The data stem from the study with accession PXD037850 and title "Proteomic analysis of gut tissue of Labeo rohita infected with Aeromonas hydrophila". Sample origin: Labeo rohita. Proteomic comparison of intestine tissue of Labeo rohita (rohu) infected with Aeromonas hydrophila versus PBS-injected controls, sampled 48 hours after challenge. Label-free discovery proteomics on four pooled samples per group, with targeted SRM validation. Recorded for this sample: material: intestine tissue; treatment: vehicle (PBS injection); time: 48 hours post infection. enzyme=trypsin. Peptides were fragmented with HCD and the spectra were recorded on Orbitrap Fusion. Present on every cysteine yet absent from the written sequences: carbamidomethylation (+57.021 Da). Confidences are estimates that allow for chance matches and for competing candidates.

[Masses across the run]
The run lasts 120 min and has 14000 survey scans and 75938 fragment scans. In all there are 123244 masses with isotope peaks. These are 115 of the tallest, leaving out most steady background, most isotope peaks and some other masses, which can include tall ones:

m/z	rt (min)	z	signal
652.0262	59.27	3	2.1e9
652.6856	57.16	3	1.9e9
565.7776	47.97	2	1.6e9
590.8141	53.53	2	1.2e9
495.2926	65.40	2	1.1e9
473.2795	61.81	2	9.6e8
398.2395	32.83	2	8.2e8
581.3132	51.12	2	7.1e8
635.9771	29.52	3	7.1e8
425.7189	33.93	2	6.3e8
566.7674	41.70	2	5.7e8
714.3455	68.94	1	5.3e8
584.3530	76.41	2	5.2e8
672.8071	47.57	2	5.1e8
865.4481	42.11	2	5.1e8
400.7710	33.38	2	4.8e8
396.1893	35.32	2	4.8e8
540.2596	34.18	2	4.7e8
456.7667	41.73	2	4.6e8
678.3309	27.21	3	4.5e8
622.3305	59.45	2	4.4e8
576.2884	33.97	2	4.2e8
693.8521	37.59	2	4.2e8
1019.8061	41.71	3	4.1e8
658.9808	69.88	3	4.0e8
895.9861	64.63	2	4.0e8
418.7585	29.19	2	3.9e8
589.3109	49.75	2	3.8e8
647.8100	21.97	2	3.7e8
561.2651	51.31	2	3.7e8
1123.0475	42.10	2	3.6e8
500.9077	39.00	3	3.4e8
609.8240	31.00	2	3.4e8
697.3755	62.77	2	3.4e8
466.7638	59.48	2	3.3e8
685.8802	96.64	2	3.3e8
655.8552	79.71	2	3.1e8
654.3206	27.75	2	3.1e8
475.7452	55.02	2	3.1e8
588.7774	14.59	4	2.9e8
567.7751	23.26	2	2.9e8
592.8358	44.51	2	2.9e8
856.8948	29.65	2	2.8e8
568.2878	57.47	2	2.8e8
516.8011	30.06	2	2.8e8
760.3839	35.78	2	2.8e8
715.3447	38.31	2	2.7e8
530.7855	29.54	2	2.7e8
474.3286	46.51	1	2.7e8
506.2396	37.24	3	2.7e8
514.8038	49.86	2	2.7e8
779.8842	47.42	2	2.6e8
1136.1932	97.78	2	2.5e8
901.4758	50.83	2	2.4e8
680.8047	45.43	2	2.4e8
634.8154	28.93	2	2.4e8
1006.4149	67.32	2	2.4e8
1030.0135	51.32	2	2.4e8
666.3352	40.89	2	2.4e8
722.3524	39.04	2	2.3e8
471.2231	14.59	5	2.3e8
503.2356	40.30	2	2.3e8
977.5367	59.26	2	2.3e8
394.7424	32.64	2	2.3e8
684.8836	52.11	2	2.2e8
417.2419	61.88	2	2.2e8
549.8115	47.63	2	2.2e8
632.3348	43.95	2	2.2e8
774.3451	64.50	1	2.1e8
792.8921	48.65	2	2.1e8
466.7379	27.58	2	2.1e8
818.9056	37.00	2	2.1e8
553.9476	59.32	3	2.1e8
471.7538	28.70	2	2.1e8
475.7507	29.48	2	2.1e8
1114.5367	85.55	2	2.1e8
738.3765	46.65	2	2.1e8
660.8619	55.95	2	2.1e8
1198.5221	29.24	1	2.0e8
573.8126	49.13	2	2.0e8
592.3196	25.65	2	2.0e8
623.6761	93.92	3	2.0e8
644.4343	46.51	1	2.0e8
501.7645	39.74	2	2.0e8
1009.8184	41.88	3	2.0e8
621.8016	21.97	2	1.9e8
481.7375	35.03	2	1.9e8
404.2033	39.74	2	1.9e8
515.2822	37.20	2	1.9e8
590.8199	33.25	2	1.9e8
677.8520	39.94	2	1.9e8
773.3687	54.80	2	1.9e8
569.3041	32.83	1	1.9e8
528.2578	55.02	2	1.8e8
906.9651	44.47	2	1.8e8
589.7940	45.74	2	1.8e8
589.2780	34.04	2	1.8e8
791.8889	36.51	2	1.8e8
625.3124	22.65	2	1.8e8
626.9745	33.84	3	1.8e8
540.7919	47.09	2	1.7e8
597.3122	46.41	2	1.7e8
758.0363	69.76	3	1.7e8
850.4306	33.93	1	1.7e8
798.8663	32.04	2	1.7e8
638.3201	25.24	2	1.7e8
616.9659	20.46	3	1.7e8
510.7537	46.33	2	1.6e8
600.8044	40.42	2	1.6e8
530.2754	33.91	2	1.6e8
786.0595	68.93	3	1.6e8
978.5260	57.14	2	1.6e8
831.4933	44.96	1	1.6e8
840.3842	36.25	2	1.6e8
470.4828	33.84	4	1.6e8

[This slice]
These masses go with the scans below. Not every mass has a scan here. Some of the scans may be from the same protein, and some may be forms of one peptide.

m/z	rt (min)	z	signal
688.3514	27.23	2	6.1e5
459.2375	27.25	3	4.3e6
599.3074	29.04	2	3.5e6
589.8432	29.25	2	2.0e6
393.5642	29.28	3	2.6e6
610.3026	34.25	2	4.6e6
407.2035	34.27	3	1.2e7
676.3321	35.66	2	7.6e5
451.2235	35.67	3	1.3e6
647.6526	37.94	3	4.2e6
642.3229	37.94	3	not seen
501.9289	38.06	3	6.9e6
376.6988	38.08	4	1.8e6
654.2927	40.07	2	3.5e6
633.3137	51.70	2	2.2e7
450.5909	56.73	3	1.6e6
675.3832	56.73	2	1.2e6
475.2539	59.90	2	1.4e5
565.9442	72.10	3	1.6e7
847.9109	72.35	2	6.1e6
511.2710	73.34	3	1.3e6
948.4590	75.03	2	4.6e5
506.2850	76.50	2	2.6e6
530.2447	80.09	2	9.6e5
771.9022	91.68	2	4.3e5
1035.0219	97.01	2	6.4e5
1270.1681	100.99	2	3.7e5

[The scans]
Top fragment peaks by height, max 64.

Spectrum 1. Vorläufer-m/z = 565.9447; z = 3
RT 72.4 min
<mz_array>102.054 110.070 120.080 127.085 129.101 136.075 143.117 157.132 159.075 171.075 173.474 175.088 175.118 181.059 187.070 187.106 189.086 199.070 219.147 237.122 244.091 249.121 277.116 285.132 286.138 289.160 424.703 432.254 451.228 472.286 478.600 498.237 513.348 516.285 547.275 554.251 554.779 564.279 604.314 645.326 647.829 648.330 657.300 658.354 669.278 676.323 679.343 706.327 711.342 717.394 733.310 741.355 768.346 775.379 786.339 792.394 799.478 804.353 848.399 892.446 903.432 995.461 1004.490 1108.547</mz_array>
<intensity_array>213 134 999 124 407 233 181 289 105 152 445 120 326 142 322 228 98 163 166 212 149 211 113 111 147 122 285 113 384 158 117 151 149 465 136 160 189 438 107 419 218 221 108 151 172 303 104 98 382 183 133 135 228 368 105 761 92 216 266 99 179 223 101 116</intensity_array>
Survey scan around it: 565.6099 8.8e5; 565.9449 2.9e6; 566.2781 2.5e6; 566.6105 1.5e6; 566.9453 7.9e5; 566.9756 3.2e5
Assignments: 175.118 is y1 +R | 289.160 is y2 +N | 516.285 is y4 +NI | 645.326 is y5 +E | 792.394 is y6 +F | 733.310 is b7 | 804.353 is b8 +A | 786.339 is b8-H2O | 219.147 is a2 | 244.091 is internal AGD | 286.138 is internal DAV | 102.054 is immonium E | 120.080 is immonium F
Best hit: VFDQAGDAVFENINR as its M+1 isotope
Confidence: 99%

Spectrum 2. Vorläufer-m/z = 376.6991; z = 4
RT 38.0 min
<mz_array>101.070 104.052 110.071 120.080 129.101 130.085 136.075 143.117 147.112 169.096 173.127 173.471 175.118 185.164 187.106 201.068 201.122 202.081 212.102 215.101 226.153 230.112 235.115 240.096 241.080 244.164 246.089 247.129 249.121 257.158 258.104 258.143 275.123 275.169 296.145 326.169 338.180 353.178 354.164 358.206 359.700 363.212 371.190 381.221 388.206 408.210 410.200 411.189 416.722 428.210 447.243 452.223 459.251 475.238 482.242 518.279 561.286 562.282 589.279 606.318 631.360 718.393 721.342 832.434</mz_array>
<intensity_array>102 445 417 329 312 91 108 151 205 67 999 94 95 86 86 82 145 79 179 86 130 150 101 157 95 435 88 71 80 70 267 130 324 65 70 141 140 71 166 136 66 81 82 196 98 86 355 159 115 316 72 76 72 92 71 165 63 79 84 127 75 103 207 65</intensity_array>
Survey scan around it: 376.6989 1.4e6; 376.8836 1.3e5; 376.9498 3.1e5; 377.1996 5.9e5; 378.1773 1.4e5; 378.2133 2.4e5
Assignments: 147.112 is y1 +K | 244.164 is y2 +P | 381.221 is y3 +H | 518.279 is y4 +H | 631.360 is y5 +L | 718.393 is y6 +S | 359.700 is y6²⁺ | 832.434 is y7 +N | 416.722 is y7²⁺ | 482.242 is y8²⁺ +M | 258.104 is b2 +QE | 371.190 is b3 +I | 428.210 is b4 +G | 562.282 is b10²⁺ | 129.101 is y1-H2O | 130.085 is y1-NH3 | 226.153 is y2-H2O | 363.212 is y3-H2O | 408.210 is y7-NH3²⁺ | 240.096 is b2-H2O | 241.080 is b2-NH3 | 353.178 is b3-H2O | 354.164 is b3-NH3 | 410.200 is b4-H2O | 101.070 is a1 | 230.112 is a2 | 173.127 is internal SL-CO | 201.122 is internal SL | 202.081 is internal NS | 246.089 is internal MN | 247.129 is internal HH-CO | 275.123 is internal HH | 338.180 is internal SLH | 388.206 is internal LHH | 452.223 is internal NSLH | 475.238 is internal SLHH | 104.052 is immonium M | 110.071 is immonium H
Best hit: QEIGIMNSLHHPK
Confidence: 99%

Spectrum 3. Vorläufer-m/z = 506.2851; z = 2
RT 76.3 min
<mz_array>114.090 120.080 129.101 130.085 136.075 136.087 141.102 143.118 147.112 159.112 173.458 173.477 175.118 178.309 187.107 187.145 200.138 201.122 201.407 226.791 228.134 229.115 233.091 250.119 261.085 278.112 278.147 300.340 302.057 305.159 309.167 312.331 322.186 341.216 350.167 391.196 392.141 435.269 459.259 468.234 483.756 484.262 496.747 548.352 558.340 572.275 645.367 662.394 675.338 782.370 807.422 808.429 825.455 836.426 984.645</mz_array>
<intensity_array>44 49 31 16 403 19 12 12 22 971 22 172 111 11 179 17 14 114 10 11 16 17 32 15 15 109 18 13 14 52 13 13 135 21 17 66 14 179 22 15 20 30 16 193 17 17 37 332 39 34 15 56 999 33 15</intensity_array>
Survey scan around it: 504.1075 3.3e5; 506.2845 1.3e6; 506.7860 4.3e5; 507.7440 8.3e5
Assignments: 175.118 is y1 +R | 322.186 is y2 +F | 435.269 is y3 +L | 548.352 is y4 +L | 662.394 is y5 +N | 825.455 is y6 +Y | 187.107 is b2 +SV | 350.167 is b3 +Y | 305.159 is y2-NH3 | 645.367 is y5-NH3 | 808.429 is y6-NH3 | 159.112 is a2 | 200.138 is internal NL-CO | 228.134 is internal NL | 250.119 is internal YN-CO | 278.112 is internal YN | 341.216 is internal NLL | 391.196 is internal YNL | 120.080 is immonium F | 136.075 is immonium Y
Best hit: SVYNLLFR
Confidence: 99%

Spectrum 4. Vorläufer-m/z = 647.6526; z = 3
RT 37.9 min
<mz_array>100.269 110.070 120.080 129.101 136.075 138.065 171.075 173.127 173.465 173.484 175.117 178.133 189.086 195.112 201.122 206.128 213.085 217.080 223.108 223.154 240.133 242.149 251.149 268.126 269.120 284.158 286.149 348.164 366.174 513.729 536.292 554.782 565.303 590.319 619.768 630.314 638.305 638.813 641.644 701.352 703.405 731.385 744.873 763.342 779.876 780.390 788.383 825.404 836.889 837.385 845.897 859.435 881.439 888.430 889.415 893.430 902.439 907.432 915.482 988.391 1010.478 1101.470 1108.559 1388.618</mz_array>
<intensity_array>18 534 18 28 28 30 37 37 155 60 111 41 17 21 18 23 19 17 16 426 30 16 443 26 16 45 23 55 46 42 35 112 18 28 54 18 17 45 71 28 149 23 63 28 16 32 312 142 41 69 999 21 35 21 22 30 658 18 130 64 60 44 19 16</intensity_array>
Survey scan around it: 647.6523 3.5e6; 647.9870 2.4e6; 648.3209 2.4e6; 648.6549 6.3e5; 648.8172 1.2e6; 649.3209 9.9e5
Assignments: 175.117 is y1 +R | 590.319 is y5 | 703.405 is y6 +I | 915.482 is y8 +PD | 536.292 is y9²⁺ +R | 701.352 is y12²⁺ +SNE | 744.873 is y13²⁺ +S | 788.383 is y14²⁺ +S | 845.897 is y15²⁺ +D | 902.439 is y16²⁺ +L | 251.149 is b2 +HL | 366.174 is b3 +D | 513.729 is b9²⁺ | 619.768 is b11²⁺ +PD | 763.342 is b14²⁺ +ISS | 286.149 is y2-NH3 | 779.876 is y14-NH3²⁺ | 836.889 is y15-H2O²⁺ | 837.385 is y15-NH3²⁺ | 893.430 is y16-H2O²⁺ | 348.164 is b3-H2O | 223.154 is a2 | 641.644 is precursor-H2O³⁺ | 173.127 is internal IS-CO | 201.122 is internal IS | 213.085 is internal PD | 242.149 is internal LQ | 110.070 is immonium H
Best hit: HLDSSSNERPDISSLQR
Confidence: 99%

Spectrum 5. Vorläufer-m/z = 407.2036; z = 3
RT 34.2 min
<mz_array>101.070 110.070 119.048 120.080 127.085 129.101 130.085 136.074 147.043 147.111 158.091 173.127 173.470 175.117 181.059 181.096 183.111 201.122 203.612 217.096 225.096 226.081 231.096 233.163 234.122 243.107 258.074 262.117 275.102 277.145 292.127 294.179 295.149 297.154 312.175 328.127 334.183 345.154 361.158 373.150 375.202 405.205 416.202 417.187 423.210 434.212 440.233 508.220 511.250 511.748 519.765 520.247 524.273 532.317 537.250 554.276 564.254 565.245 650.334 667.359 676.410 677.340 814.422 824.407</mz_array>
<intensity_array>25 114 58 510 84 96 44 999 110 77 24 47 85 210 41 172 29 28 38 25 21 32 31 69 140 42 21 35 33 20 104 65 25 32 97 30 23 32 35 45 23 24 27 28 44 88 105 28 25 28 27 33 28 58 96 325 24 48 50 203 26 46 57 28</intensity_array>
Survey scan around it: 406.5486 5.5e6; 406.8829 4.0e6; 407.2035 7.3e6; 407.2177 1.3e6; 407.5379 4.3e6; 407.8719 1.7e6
Assignments: 175.117 is y1 +R | 312.175 is y2 +H | 440.233 is y3 +Q | 554.276 is y4 +N | 667.359 is y5 +L | 334.183 is y5²⁺ | 814.422 is y6 +F | 292.127 is b2 +YQ | 158.091 is y1-NH3 | 295.149 is y2-NH3 | 423.210 is y3-NH3 | 537.250 is y4-NH3 | 650.334 is y5-NH3 | 275.102 is b2-NH3 | 234.122 is internal NF-CO | 243.107 is internal QN | 262.117 is internal NF | 375.202 is internal NFL | 101.070 is immonium Q | 110.070 is immonium H | 120.080 is immonium F | 136.074 is immonium Y
Best hit: YQNFLNQHR
Confidence: 99%

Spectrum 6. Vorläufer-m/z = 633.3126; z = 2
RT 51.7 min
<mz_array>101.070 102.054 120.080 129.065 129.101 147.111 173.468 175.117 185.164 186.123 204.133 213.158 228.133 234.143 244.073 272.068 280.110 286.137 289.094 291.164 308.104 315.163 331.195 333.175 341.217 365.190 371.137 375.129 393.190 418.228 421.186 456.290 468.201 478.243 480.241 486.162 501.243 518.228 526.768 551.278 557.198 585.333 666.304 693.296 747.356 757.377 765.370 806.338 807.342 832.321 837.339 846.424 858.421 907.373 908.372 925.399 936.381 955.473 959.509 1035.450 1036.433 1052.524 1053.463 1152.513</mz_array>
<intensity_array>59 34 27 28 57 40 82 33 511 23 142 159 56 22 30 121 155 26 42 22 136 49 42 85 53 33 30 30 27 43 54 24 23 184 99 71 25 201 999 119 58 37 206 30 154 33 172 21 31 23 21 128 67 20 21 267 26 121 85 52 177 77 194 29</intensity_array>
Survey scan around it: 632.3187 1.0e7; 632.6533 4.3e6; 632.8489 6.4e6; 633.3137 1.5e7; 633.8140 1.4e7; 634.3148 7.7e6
Assignments: 147.111 is y1 +K | 204.133 is y2 +G | 333.175 is y3 +E | 480.241 is y4 +F | 551.278 is y5 +A | 666.304 is y6 +D | 765.370 is y7 +V | 925.399 is y8 +C | 1053.463 is y9 +Q | 213.158 is b2 +LV | 341.217 is b3 +Q | 501.243 is b4 +C | 129.101 is y1-H2O | 186.123 is y2-H2O | 315.163 is y3-H2O | 747.356 is y7-H2O | 908.372 is y8-NH3 | 1035.450 is y9-H2O | 1036.433 is y9-NH3 | 518.228 is y9-H2O²⁺ | 185.164 is a2 | 228.133 is internal VQ | 286.137 is internal VDA | 289.094 is internal QC | 375.129 is internal CVD | 101.070 is immonium Q | 102.054 is immonium E | 120.080 is immonium F
Best hit: LVQCVDAFEGK
Confidence: 99%
Likely interfering peptide: CFIVGADNVGSK, charge 2, m/z 633.81; its peaks: 234.143 is y2 | 291.164 is y3 | 308.104 is b2 | 421.186 is b3 | 846.424 is y9 | 959.509 is y10

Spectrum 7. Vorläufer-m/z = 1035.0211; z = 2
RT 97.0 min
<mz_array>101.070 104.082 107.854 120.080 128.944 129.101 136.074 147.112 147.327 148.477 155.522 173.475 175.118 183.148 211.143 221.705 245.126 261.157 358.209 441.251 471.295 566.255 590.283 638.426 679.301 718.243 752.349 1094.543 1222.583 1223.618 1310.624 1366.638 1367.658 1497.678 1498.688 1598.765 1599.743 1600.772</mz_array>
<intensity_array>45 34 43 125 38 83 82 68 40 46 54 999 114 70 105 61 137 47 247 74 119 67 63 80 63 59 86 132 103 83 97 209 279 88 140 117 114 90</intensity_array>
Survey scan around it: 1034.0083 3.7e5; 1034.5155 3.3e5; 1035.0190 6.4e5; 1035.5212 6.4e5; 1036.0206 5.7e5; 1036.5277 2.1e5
Assignments: 175.118 is y1 +R | 566.255 is y4 +FED | 752.349 is y6 +SV | 1094.543 is y10 | 1222.583 is y12 +GA | 1366.638 is y14 +GS | 1497.678 is y15 +M | 1598.765 is y16 +T | 211.143 is b2 +LP | 358.209 is b3 +F | 471.295 is b4 +L | 183.148 is a2 | 120.080 is immonium F | 1498.688 is y15 isotope
Best hit: LPFLTMGSGAASAISVFEDR
Confidence: 99%

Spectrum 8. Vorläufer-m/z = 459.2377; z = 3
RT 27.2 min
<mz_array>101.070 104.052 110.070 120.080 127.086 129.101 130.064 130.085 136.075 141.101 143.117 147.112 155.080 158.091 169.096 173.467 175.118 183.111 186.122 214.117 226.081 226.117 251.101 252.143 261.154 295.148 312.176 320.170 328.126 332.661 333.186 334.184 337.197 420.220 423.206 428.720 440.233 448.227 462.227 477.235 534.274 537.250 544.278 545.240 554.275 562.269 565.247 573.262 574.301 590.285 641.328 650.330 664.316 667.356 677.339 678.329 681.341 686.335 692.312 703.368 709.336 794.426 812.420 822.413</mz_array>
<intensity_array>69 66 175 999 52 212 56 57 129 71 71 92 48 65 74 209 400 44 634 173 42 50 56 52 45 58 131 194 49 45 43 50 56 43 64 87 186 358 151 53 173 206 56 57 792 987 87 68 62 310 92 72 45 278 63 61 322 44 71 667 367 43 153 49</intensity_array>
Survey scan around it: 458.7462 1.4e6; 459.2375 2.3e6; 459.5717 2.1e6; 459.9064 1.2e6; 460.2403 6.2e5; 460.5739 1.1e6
Against scan 5, this peptide measures about 156.10 Da heavier. Shared peaks include that scan's y1, y2, y3, y4, y5 and y5²⁺. Shifted by that mass: scan 5's b2 to 448.227 (b3 here).
Assignments: 175.118 is y1 +R | 312.176 is y2 +H | 440.233 is y3 +Q | 554.275 is y4 +N | 667.356 is y5 +L | 334.184 is y5²⁺ | 320.170 is b2 +RY | 448.227 is b3 +Q | 562.269 is b4 +N | 709.336 is b5 +F | 822.413 is b6 +L | 158.091 is y1-NH3 | 295.148 is y2-NH3 | 423.206 is y3-NH3 | 537.250 is y4-NH3 | 650.330 is y5-NH3 | 545.240 is b4-NH3 | 692.312 is b5-NH3 | 534.274 is a4 | 681.341 is a5 | 794.426 is a6 | 101.070 is immonium Q | 110.070 is immonium H | 120.080 is immonium F | 136.075 is immonium Y
Best hit: RYQNFLNQHR
Confidence: 99%
Likely interfering peptide: NVLQESAR, charge 2, m/z 458.75; its peaks: 214.117 is b2 | 333.186 is y3 | 462.227 is y4 | 590.285 is y5 | 703.368 is y6

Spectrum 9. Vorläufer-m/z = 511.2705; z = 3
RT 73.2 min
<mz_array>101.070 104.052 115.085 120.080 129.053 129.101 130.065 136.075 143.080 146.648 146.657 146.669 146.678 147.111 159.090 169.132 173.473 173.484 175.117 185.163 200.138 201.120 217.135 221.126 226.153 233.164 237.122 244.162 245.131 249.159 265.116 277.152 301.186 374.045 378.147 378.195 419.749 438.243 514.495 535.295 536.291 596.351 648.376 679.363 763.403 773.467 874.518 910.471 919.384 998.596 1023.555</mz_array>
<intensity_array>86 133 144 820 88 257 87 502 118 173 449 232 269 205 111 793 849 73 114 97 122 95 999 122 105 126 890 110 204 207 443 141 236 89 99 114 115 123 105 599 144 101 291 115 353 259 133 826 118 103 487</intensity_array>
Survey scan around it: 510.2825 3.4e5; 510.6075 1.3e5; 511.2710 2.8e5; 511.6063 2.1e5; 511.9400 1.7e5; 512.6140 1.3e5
Assignments: 147.111 is y1 +K | 244.162 is y2 +P | 301.186 is y3 +G | 438.243 is y4 +H | 535.295 is y5 +P | 648.376 is y6 +L | 763.403 is y7 +D | 910.471 is y8 +F | 1023.555 is y9 +L | 245.131 is b2 +IM | 129.101 is y1-H2O | 226.153 is y2-H2O | 217.135 is a2 | 237.122 is internal TY-CO | 249.159 is internal YL-CO | 265.116 is internal TY | 277.152 is internal YL | 104.052 is immonium M | 120.080 is immonium F | 136.075 is immonium Y
Best hit: IMTYLFDLPHGPK
Confidence: 99%

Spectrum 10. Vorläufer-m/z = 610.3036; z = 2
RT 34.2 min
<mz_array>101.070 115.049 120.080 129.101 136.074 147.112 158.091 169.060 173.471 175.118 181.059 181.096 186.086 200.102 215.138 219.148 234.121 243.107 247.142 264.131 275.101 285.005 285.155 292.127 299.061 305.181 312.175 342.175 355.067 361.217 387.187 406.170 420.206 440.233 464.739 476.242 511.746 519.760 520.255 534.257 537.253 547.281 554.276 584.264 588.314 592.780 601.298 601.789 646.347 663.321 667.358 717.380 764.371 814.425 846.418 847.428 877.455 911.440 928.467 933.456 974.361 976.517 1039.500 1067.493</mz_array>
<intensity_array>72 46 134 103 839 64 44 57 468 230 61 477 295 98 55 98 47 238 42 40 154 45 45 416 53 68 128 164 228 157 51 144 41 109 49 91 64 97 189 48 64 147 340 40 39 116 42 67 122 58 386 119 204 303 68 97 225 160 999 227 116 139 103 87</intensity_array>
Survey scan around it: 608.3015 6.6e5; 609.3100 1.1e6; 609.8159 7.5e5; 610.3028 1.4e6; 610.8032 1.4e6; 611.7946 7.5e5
Same neutral mass as scan 5, at another charge and at about the same time. The peaks in common include that scan's b2, y1, y2, y3, y4, y5 and y6.
Assignments: 175.118 is y1 +R | 312.175 is y2 +H | 440.233 is y3 +Q | 554.276 is y4 +N | 667.358 is y5 +L | 814.425 is y6 +F | 928.467 is y7 +N | 464.739 is y7²⁺ | 292.127 is b2 +YQ | 406.170 is b3 +N | 158.091 is y1-NH3 | 537.253 is y4-NH3 | 911.440 is y7-NH3 | 1039.500 is y8-NH3 | 520.255 is y8-NH3²⁺ | 275.101 is b2-NH3 | 264.131 is a2 | 601.298 is precursor-H2O²⁺ | 601.789 is precursor-NH3²⁺ | 243.107 is internal QN | 101.070 is immonium Q | 120.080 is immonium F | 136.074 is immonium Y
Best hit: YQNFLNQHR
Confidence: 99%

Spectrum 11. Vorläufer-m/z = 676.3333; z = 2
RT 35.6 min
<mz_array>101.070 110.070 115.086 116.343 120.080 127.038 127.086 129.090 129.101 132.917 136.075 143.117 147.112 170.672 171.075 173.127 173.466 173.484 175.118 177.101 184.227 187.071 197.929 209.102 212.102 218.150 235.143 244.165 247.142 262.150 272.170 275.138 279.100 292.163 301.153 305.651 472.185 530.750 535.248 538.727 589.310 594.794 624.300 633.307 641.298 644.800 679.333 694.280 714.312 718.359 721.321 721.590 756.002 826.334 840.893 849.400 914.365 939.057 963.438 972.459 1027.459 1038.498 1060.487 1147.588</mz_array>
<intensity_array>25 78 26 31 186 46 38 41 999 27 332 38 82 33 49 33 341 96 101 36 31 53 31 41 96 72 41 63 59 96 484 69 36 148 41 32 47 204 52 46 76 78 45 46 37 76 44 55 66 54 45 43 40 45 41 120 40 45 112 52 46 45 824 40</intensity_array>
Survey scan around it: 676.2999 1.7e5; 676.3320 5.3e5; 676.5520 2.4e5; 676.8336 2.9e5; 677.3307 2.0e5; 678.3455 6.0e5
Assignments: 147.112 is y1 +K | 218.150 is y2 +A | 589.310 is y5 +LEE | 718.359 is y6 +E | 849.400 is y7 +M | 963.438 is y8 +N | 1060.487 is y9 +P | 530.750 is y9²⁺ | 594.794 is y10²⁺ +K | 292.163 is b2 +YK | 129.101 is y1-H2O | 275.138 is b2-NH3 | 472.185 is internal PNME | 714.312 is internal PNMELE | 136.075 is immonium Y
Best hit: YKPNMELEEAK
Confidence: 99%

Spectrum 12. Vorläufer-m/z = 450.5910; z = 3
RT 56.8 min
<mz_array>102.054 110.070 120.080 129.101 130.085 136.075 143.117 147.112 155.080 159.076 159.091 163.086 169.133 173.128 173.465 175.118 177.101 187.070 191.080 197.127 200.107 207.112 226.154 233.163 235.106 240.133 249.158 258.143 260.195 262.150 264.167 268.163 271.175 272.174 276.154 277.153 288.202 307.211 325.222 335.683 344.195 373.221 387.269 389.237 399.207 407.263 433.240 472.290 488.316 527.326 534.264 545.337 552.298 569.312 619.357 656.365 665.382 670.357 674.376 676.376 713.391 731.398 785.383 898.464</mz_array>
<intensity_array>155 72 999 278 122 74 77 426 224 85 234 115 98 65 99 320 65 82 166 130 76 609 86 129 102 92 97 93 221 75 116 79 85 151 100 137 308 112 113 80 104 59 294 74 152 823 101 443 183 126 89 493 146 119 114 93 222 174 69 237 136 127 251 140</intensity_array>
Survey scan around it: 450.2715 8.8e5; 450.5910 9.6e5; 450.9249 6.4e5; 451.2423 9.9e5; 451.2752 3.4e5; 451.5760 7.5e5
Assignments: 175.118 is y1 +R | 288.202 is y2 +L | 387.269 is y3 +V | 488.316 is y4 +T | 545.337 is y5 +G | 674.376 is y6 +E | 731.398 is y7 +G | 226.154 is b2 +KP | 325.222 is b3 +V | 472.290 is b4 +F | 619.357 is b5 +F | 676.376 is b6 +G | 271.175 is y2-NH3 | 527.326 is y5-H2O | 264.167 is y5-H2O²⁺ | 656.365 is y6-H2O | 713.391 is y7-H2O | 307.211 is b3-H2O | 240.133 is internal GTV-H2O | 258.143 is internal GTV | 344.195 is internal PVF | 102.054 is immonium E | 120.080 is immonium F
Best hit: KPVFFGEGTVLR
Confidence: 99%

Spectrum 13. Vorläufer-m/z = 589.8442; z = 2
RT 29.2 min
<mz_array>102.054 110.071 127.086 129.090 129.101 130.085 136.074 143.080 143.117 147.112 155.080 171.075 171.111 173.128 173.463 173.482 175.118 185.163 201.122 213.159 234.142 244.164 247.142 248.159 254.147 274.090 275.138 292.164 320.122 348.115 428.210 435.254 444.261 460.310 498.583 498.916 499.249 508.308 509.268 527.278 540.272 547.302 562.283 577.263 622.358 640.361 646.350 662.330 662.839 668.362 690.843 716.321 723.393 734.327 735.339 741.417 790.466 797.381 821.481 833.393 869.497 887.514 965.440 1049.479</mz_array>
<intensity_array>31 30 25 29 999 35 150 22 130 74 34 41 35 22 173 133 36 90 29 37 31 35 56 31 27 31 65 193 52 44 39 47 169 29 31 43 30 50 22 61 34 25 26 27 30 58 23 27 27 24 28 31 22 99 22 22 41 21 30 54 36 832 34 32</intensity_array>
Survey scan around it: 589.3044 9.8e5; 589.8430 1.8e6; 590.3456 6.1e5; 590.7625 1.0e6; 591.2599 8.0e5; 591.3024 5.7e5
Assignments: 147.112 is y1 +K | 248.159 is y2 +T | 460.310 is y4 +VL | 790.466 is y8 | 887.514 is y9 +P | 444.261 is y9²⁺ | 508.308 is y10²⁺ +K | 292.164 is b2 +YK | 129.101 is y1-H2O | 130.085 is y1-NH3 | 869.497 is y9-H2O | 435.254 is y9-H2O²⁺ | 275.138 is b2-NH3 | 428.210 is internal PGTTA | 527.278 is internal PGTTAV | 136.074 is immonium Y
Best hit: YKPGTTAVLTK
Confidence: 99%

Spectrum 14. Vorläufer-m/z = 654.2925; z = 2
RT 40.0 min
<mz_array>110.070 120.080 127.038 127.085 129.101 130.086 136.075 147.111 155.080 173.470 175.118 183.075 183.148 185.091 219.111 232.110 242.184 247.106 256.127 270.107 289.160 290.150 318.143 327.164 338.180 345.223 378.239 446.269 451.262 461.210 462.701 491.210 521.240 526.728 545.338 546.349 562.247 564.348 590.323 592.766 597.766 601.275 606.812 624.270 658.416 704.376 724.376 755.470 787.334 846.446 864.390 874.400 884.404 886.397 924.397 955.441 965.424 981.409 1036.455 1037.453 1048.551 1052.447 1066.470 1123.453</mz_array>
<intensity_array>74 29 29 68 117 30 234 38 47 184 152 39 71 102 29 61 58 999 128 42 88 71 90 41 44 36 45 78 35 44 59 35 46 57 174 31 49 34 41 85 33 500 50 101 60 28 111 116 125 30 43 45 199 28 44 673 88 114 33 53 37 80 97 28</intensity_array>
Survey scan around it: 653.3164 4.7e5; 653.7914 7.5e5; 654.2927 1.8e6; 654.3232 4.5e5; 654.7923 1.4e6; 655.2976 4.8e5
Assignments: 175.118 is y1 +R | 289.160 is y3 +GG | 461.210 is y5 +GD | 624.270 is y6 +Y | 787.334 is y7 +Y | 924.397 is y8 +H | 462.701 is y8²⁺ | 981.409 is y9 +G | 491.210 is y9²⁺ | 1052.447 is y10 +A | 526.728 is y10²⁺ | 562.247 is y11²⁺ +A | 597.766 is y12²⁺ +A | 185.091 is b2 +(+42.01)-AA | 256.127 is b3 +A | 327.164 is b4 +A | 521.240 is b6 +GH | 110.070 is immonium H | 136.075 is immonium Y
Best hit: (+42.01)-AAAAGHYYGDGGR
Confidence: 99%

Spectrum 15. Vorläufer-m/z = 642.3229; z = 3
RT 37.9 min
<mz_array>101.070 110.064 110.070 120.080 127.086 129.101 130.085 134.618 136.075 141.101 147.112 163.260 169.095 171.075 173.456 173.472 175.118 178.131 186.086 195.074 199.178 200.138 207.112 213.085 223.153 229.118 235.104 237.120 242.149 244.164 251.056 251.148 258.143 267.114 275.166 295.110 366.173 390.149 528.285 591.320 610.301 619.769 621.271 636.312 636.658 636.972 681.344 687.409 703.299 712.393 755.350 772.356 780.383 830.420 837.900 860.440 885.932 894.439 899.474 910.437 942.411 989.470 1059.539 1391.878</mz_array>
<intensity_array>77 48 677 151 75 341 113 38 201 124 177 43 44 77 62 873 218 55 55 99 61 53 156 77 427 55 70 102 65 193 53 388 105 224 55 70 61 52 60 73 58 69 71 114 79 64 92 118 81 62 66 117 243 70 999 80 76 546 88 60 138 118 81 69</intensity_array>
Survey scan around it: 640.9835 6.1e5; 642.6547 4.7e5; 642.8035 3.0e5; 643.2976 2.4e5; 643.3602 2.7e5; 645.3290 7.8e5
Assignments: 175.118 is y1 +R | 687.409 is y6 | 780.383 is y14²⁺ | 837.900 is y15²⁺ +D | 894.439 is y16²⁺ +L | 251.148 is b2 +HL | 366.173 is b3 +D | 619.769 is b11²⁺ | 755.350 is b14²⁺ +ISA | 885.932 is y16-NH3²⁺ | 223.153 is a2 | 636.312 is precursor-H2O³⁺ | 213.085 is internal PD | 229.118 is internal LD | 242.149 is internal IQ | 101.070 is immonium Q | 110.070 is immonium H
Best hit: HLDSSSNERPDISAIQR
Confidence: 85%
Other possibilities: none of these, 15%

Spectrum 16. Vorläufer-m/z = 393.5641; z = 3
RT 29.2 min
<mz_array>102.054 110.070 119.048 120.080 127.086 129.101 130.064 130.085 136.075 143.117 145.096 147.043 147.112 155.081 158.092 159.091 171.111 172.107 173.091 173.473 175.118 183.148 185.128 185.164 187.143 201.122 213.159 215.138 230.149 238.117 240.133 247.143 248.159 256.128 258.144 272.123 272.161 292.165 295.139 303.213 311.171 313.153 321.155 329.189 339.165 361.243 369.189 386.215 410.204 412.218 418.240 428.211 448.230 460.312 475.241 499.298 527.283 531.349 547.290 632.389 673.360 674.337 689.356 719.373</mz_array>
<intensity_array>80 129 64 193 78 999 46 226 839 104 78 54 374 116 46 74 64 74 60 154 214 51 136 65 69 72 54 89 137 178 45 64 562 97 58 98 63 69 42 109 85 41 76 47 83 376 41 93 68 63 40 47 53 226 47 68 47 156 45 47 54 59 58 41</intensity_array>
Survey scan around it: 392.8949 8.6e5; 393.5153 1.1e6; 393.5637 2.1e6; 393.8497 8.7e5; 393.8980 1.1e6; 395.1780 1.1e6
Same neutral mass as scan 13, at another charge and at about the same time. Recurring here: that scan's b2, y1, y2 and y4.
Assignments: 147.112 is y1 +K | 248.159 is y2 +T | 361.243 is y3 +L | 460.312 is y4 +V | 531.349 is y5 +A | 632.389 is y6 +T | 292.165 is b2 +YK | 547.290 is b5 +PGT | 719.373 is b7 +TA | 129.101 is y1-H2O | 130.085 is y1-NH3 | 230.149 is y2-H2O | 499.298 is y10-H2O²⁺ | 238.117 is internal PGT-H2O | 256.128 is internal PGT | 272.161 is internal TAV | 428.211 is internal PGTTA | 527.283 is internal PGTTAV | 136.075 is immonium Y
Best hit: YKPGTTAVLTK
Confidence: 99%

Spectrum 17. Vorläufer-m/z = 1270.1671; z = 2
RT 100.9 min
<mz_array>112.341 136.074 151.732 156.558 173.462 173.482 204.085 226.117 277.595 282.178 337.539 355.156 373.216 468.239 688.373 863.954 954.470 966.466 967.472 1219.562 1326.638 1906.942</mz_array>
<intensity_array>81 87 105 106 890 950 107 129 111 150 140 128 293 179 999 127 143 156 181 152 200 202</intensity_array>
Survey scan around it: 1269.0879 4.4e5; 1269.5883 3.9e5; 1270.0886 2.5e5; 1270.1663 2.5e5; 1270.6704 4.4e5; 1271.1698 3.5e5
Assignments: 373.216 is y3 +PTR | 688.373 is y6 +PAF | 966.466 is y8 +YD | 1326.638 is y11 +NFV | 1906.942 is y16 | 282.178 is b3-H2O | 355.156 is internal PQE | 468.239 is internal PQEL | 136.074 is immonium Y | 967.472 is y8 isotope
Best hit: LVSIGYPQELLNFVYDPAFPTR
Confidence: 60%
Other possibilities: none of these, 40%

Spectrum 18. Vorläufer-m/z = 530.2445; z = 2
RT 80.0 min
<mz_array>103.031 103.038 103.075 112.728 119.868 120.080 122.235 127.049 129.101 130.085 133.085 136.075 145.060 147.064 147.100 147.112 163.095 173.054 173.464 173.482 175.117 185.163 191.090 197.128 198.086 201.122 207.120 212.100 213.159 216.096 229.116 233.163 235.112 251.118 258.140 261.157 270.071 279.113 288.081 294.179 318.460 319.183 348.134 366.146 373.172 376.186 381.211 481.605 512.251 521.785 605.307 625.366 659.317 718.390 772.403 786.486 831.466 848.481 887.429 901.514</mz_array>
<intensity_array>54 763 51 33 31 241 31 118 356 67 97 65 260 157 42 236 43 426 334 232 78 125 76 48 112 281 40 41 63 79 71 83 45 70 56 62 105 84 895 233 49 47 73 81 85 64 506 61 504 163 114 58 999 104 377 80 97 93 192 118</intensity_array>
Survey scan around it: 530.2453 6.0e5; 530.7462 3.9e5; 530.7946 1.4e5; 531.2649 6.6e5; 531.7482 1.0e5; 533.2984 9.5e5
Assignments: 147.112 is y1 +K | 294.179 is y2 +F | 381.211 is y3 +S | 512.251 is y4 +M | 659.317 is y5 +F | 772.403 is y6 +L | 887.429 is y7 +D | 173.054 is b2 +DG | 288.081 is b3 +D | 129.101 is y1-H2O | 130.085 is y1-NH3 | 270.071 is b3-H2O | 145.060 is a2 | 201.122 is internal DL-CO | 229.116 is internal DL | 233.163 is internal LF-CO | 251.118 is internal FM-CO | 261.157 is internal LF | 279.113 is internal FM | 348.134 is internal FMS-H2O | 366.146 is internal FMS | 376.186 is internal DLF | 120.080 is immonium F
Best hit: DGDLFMSFK
Confidence: 99%

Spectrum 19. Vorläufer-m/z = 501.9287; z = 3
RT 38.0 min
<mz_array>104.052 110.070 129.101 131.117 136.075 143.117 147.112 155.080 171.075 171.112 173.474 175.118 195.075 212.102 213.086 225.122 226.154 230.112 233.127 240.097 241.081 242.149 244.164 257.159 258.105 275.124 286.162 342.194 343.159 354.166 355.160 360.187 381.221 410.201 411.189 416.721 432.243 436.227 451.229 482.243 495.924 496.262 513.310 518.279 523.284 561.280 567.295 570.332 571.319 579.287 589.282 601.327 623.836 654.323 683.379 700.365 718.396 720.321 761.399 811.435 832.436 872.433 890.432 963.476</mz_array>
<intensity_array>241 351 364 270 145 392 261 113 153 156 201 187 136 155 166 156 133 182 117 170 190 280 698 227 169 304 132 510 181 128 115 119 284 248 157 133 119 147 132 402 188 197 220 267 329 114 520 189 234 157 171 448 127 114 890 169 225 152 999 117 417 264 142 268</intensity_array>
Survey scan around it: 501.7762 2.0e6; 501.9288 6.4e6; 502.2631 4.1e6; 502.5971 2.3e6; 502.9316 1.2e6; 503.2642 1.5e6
Same neutral mass as scan 2, at another charge and at about the same time. Recurring here: that scan's y1, y2, y3, y4, y6, y7, y7²⁺ and y8²⁺.
Assignments: 147.112 is y1 +K | 244.164 is y2 +P | 381.221 is y3 +H | 518.279 is y4 +H | 718.396 is y6 +SL | 832.436 is y7 +N | 416.721 is y7²⁺ | 963.476 is y8 +M | 482.243 is y8²⁺ | 567.295 is y10²⁺ +GI | 623.836 is y11²⁺ +I | 258.105 is b2 +QE | 129.101 is y1-H2O | 226.154 is y2-H2O | 240.097 is b2-H2O | 241.081 is b2-NH3 | 354.166 is b3-NH3 | 410.201 is b4-H2O | 411.189 is b4-NH3 | 523.284 is b5-H2O | 654.323 is b6-H2O | 230.112 is a2 | 495.924 is precursor-H2O³⁺ | 143.117 is internal IG-CO | 171.112 is internal IG | 275.124 is internal HH | 104.052 is immonium M | 110.070 is immonium H | 496.262 is precursor-H2O³⁺ isotope
Best hit: QEIGIMNSLHHPK
Confidence: 99%

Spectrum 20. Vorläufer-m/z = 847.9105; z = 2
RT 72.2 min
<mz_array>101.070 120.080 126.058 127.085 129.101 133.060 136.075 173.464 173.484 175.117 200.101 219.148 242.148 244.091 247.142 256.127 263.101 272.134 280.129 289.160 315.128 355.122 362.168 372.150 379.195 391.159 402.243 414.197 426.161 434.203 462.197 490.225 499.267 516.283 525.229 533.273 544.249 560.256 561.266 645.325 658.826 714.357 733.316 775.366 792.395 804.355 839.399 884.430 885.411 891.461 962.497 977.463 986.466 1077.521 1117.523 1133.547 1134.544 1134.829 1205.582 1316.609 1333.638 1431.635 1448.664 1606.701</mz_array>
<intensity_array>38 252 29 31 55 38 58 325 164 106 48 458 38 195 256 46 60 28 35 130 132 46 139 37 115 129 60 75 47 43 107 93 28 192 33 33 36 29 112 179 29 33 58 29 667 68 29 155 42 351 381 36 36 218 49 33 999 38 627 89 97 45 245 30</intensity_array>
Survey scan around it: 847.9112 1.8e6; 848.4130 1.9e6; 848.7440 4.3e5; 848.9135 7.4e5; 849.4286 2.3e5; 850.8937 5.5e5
Assignments: 175.117 is y1 +R | 289.160 is y2 +N | 402.243 is y3 +I | 516.283 is y4 +N | 645.325 is y5 +E | 792.395 is y6 +F | 891.461 is y7 +V | 962.497 is y8 +A | 1077.521 is y9 +D | 1134.544 is y10 +G | 1205.582 is y11 +A | 1333.638 is y12 +Q | 1448.664 is y13 +D | 247.142 is b2 +VF | 362.168 is b3 +D | 490.225 is b4 +Q | 561.266 is b5 +A | 733.316 is b7 +GD | 272.134 is y2-NH3 | 775.366 is y6-NH3 | 1117.523 is y10-NH3 | 1316.609 is y12-NH3 | 1431.635 is y13-NH3 | 885.411 is b9-H2O | 219.148 is a2 | 200.101 is internal QA | 244.091 is internal DQ | 263.101 is internal FD | 315.128 is internal DQA | 372.150 is internal DQAG | 391.159 is internal FDQ | 462.197 is internal FDQA | 101.070 is immonium Q | 120.080 is immonium F
Best hit: VFDQAGDAVFENINR
Confidence: 99%

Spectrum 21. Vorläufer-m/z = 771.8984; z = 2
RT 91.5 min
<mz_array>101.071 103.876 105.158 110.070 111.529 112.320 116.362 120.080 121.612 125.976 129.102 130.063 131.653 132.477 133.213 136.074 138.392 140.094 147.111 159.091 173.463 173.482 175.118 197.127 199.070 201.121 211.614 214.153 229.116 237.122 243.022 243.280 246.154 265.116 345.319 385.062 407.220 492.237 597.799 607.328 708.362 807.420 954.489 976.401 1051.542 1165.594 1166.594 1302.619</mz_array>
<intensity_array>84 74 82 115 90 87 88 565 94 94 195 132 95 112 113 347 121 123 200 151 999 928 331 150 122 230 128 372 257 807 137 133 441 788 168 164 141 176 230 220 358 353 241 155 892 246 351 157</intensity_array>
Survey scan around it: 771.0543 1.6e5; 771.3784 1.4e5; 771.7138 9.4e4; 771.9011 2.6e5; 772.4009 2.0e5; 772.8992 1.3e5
Assignments: 175.118 is y1 +R | 246.154 is y2 +A | 607.328 is y5 +FVD | 708.362 is y6 +T | 807.420 is y7 +V | 954.489 is y8 +F | 1051.542 is y9 +P | 1165.594 is y10 +N | 265.116 is b2 +TY | 492.237 is b4 +IN | 237.122 is a2 | 201.121 is internal VT | 120.080 is immonium F | 136.074 is immonium Y | 1166.594 is y10 isotope
Best hit: TYINPFVTFVDAR
Confidence: 99%

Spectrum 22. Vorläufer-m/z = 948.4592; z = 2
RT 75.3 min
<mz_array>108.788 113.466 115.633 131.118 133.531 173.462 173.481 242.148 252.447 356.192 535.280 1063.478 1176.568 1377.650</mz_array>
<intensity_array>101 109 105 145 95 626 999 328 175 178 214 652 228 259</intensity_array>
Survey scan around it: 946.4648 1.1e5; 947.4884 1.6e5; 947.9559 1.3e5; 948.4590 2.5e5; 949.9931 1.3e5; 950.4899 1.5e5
Assignments: 1063.478 is y10 | 1176.568 is y11 +L | 242.148 is b2 +LQ | 356.192 is b3 +N
Best hit: LQNYAELPANMDGLSMK as its M+1 isotope
Confidence: 90%

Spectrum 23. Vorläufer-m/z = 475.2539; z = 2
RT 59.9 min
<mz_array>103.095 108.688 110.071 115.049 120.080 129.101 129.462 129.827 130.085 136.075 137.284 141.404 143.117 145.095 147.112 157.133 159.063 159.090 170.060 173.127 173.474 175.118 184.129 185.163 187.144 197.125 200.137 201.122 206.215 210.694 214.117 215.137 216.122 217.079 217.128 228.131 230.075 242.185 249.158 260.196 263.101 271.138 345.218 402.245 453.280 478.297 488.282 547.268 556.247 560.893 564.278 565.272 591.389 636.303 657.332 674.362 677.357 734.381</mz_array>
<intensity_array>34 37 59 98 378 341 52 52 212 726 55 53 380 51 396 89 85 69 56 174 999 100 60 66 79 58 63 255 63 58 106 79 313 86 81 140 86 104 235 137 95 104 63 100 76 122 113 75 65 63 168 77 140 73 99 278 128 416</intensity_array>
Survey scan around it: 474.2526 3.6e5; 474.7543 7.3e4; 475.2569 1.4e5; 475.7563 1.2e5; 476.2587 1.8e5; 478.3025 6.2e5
Assignments: 147.112 is y1 +K | 260.196 is y2 +I | 478.297 is y4 +FA | 591.389 is y5 +L | 115.049 is b2 +GG | 230.075 is b3 +D | 129.101 is y1-H2O | 130.085 is y1-NH3 | 242.185 is y2-H2O | 120.080 is immonium F
Best hit: GGDELFAIK
Confidence: 90%

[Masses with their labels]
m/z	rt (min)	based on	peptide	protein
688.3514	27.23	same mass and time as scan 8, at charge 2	RYQNFLNQHR	Ribonuclease-like 3 (A0ABQ8LB04)
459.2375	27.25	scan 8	RYQNFLNQHR	Ribonuclease-like 3 (A0ABQ8LB04)
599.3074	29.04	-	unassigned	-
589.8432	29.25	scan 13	YKPGTTAVLTK	Proteasome subunit beta type-7 (A0ABQ8LP96)
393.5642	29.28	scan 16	YKPGTTAVLTK	Proteasome subunit beta type-7 (A0ABQ8LP96)
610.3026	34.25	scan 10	YQNFLNQHR	Ribonuclease-like 3 (A0ABQ8LB04)
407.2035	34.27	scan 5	YQNFLNQHR	Ribonuclease-like 3 (A0ABQ8LB04)
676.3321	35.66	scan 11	YKPNMELEEAK	Proteasome subunit beta type-7 (A0ABQ8LP96)
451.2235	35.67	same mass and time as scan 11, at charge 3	YKPNMELEEAK	Proteasome subunit beta type-7 (A0ABQ8LP96)
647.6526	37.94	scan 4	HLDSSSNERPDISSLQR	Cytosolic purine 5'-nucleotidase (A0ABQ8M4Q0)
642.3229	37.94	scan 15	HLDSSSNERPDISAIQR	a variant or close relative of Cytosolic purine 5'-nucleotidase (A0ABQ8M4Q0)
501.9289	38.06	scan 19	QEIGIMNSLHHPK	Myosin light chain kinase, smooth muscle (A0ABQ8MKI5)
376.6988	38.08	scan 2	QEIGIMNSLHHPK	Myosin light chain kinase, smooth muscle (A0ABQ8MKI5)
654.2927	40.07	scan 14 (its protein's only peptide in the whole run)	(+42.01)-AAAAGHYYGDGGR	Heterogeneous nuclear ribonucleoprotein L (A0ABQ8MPS4) (rests on one peptide)
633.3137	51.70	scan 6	LVQCVDAFEGK	Myosin light chain kinase, smooth muscle (A0ABQ8MKI5)
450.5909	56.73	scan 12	KPVFFGEGTVLR	Cytosolic purine 5'-nucleotidase (A0ABQ8M4Q0)
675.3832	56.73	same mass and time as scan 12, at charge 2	KPVFFGEGTVLR	Cytosolic purine 5'-nucleotidase (A0ABQ8M4Q0)
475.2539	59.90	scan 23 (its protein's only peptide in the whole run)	GGDELFAIK	a variant or close relative of Protein kinase C (A0A498NFP9) (rests on one peptide)
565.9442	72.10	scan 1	VFDQAGDAVFENINR as its M+1 isotope	Complex III subunit 9 (A0ABQ8LMI2)
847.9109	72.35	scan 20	VFDQAGDAVFENINR	Complex III subunit 9 (A0ABQ8LMI2)
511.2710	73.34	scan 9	IMTYLFDLPHGPK	Cytosolic purine 5'-nucleotidase (A0ABQ8M4Q0)
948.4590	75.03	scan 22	LQNYAELPANMDGLSMK as its M+1 isotope	Cytosolic purine 5'-nucleotidase (A0ABQ8M4Q0)
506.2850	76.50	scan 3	SVYNLLFR	Complex III subunit 9 (A0ABQ8LMI2)
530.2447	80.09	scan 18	DGDLFMSFK	Cytosolic purine 5'-nucleotidase (A0ABQ8M4Q0)
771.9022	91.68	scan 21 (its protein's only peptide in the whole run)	TYINPFVTFVDAR	Transport Sec24A-like protein (A0A498M5Z8) (rests on one peptide)
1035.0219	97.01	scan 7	LPFLTMGSGAASAISVFEDR	Proteasome subunit beta type-7 (A0ABQ8LP96)
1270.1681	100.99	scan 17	LVSIGYPQELLNFVYDPAFPTR (uncertain)	Cytosolic purine 5'-nucleotidase (A0ABQ8M4Q0), if the peptide is right

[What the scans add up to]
- Scans 1, 3 and 20: 2 peptides of Complex III subunit 9 (H4Q32_019711, A0ABQ8LMI2). These scans cover residues 6-13 and 32-46 of its 63 residues.
- Scans 2, 6 and 19: 2 peptides of Myosin light chain kinase, smooth muscle (H4Q32_011874, A0ABQ8MKI5). These scans cover residues 624-647 of its 1002 residues.
- Scans 4, 9, 12, 15, 18 and 22: 6 peptides of Cytosolic purine 5'-nucleotidase (H4Q32_009274, A0ABQ8M4Q0) or of its close relatives. Scan 17 may belong here too.
- Scans 5, 8 and 10: 2 peptides of Ribonuclease-like 3 (H4Q32_023962, A0ABQ8LB04). These scans cover residues 28-37 of its 109 residues.
- Scans 7, 11, 13 and 16: 3 peptides of Proteasome subunit beta type-7 (H4Q32_005708, A0ABQ8LP96). These scans cover residues 132-162 and 214-224 of its 244 residues.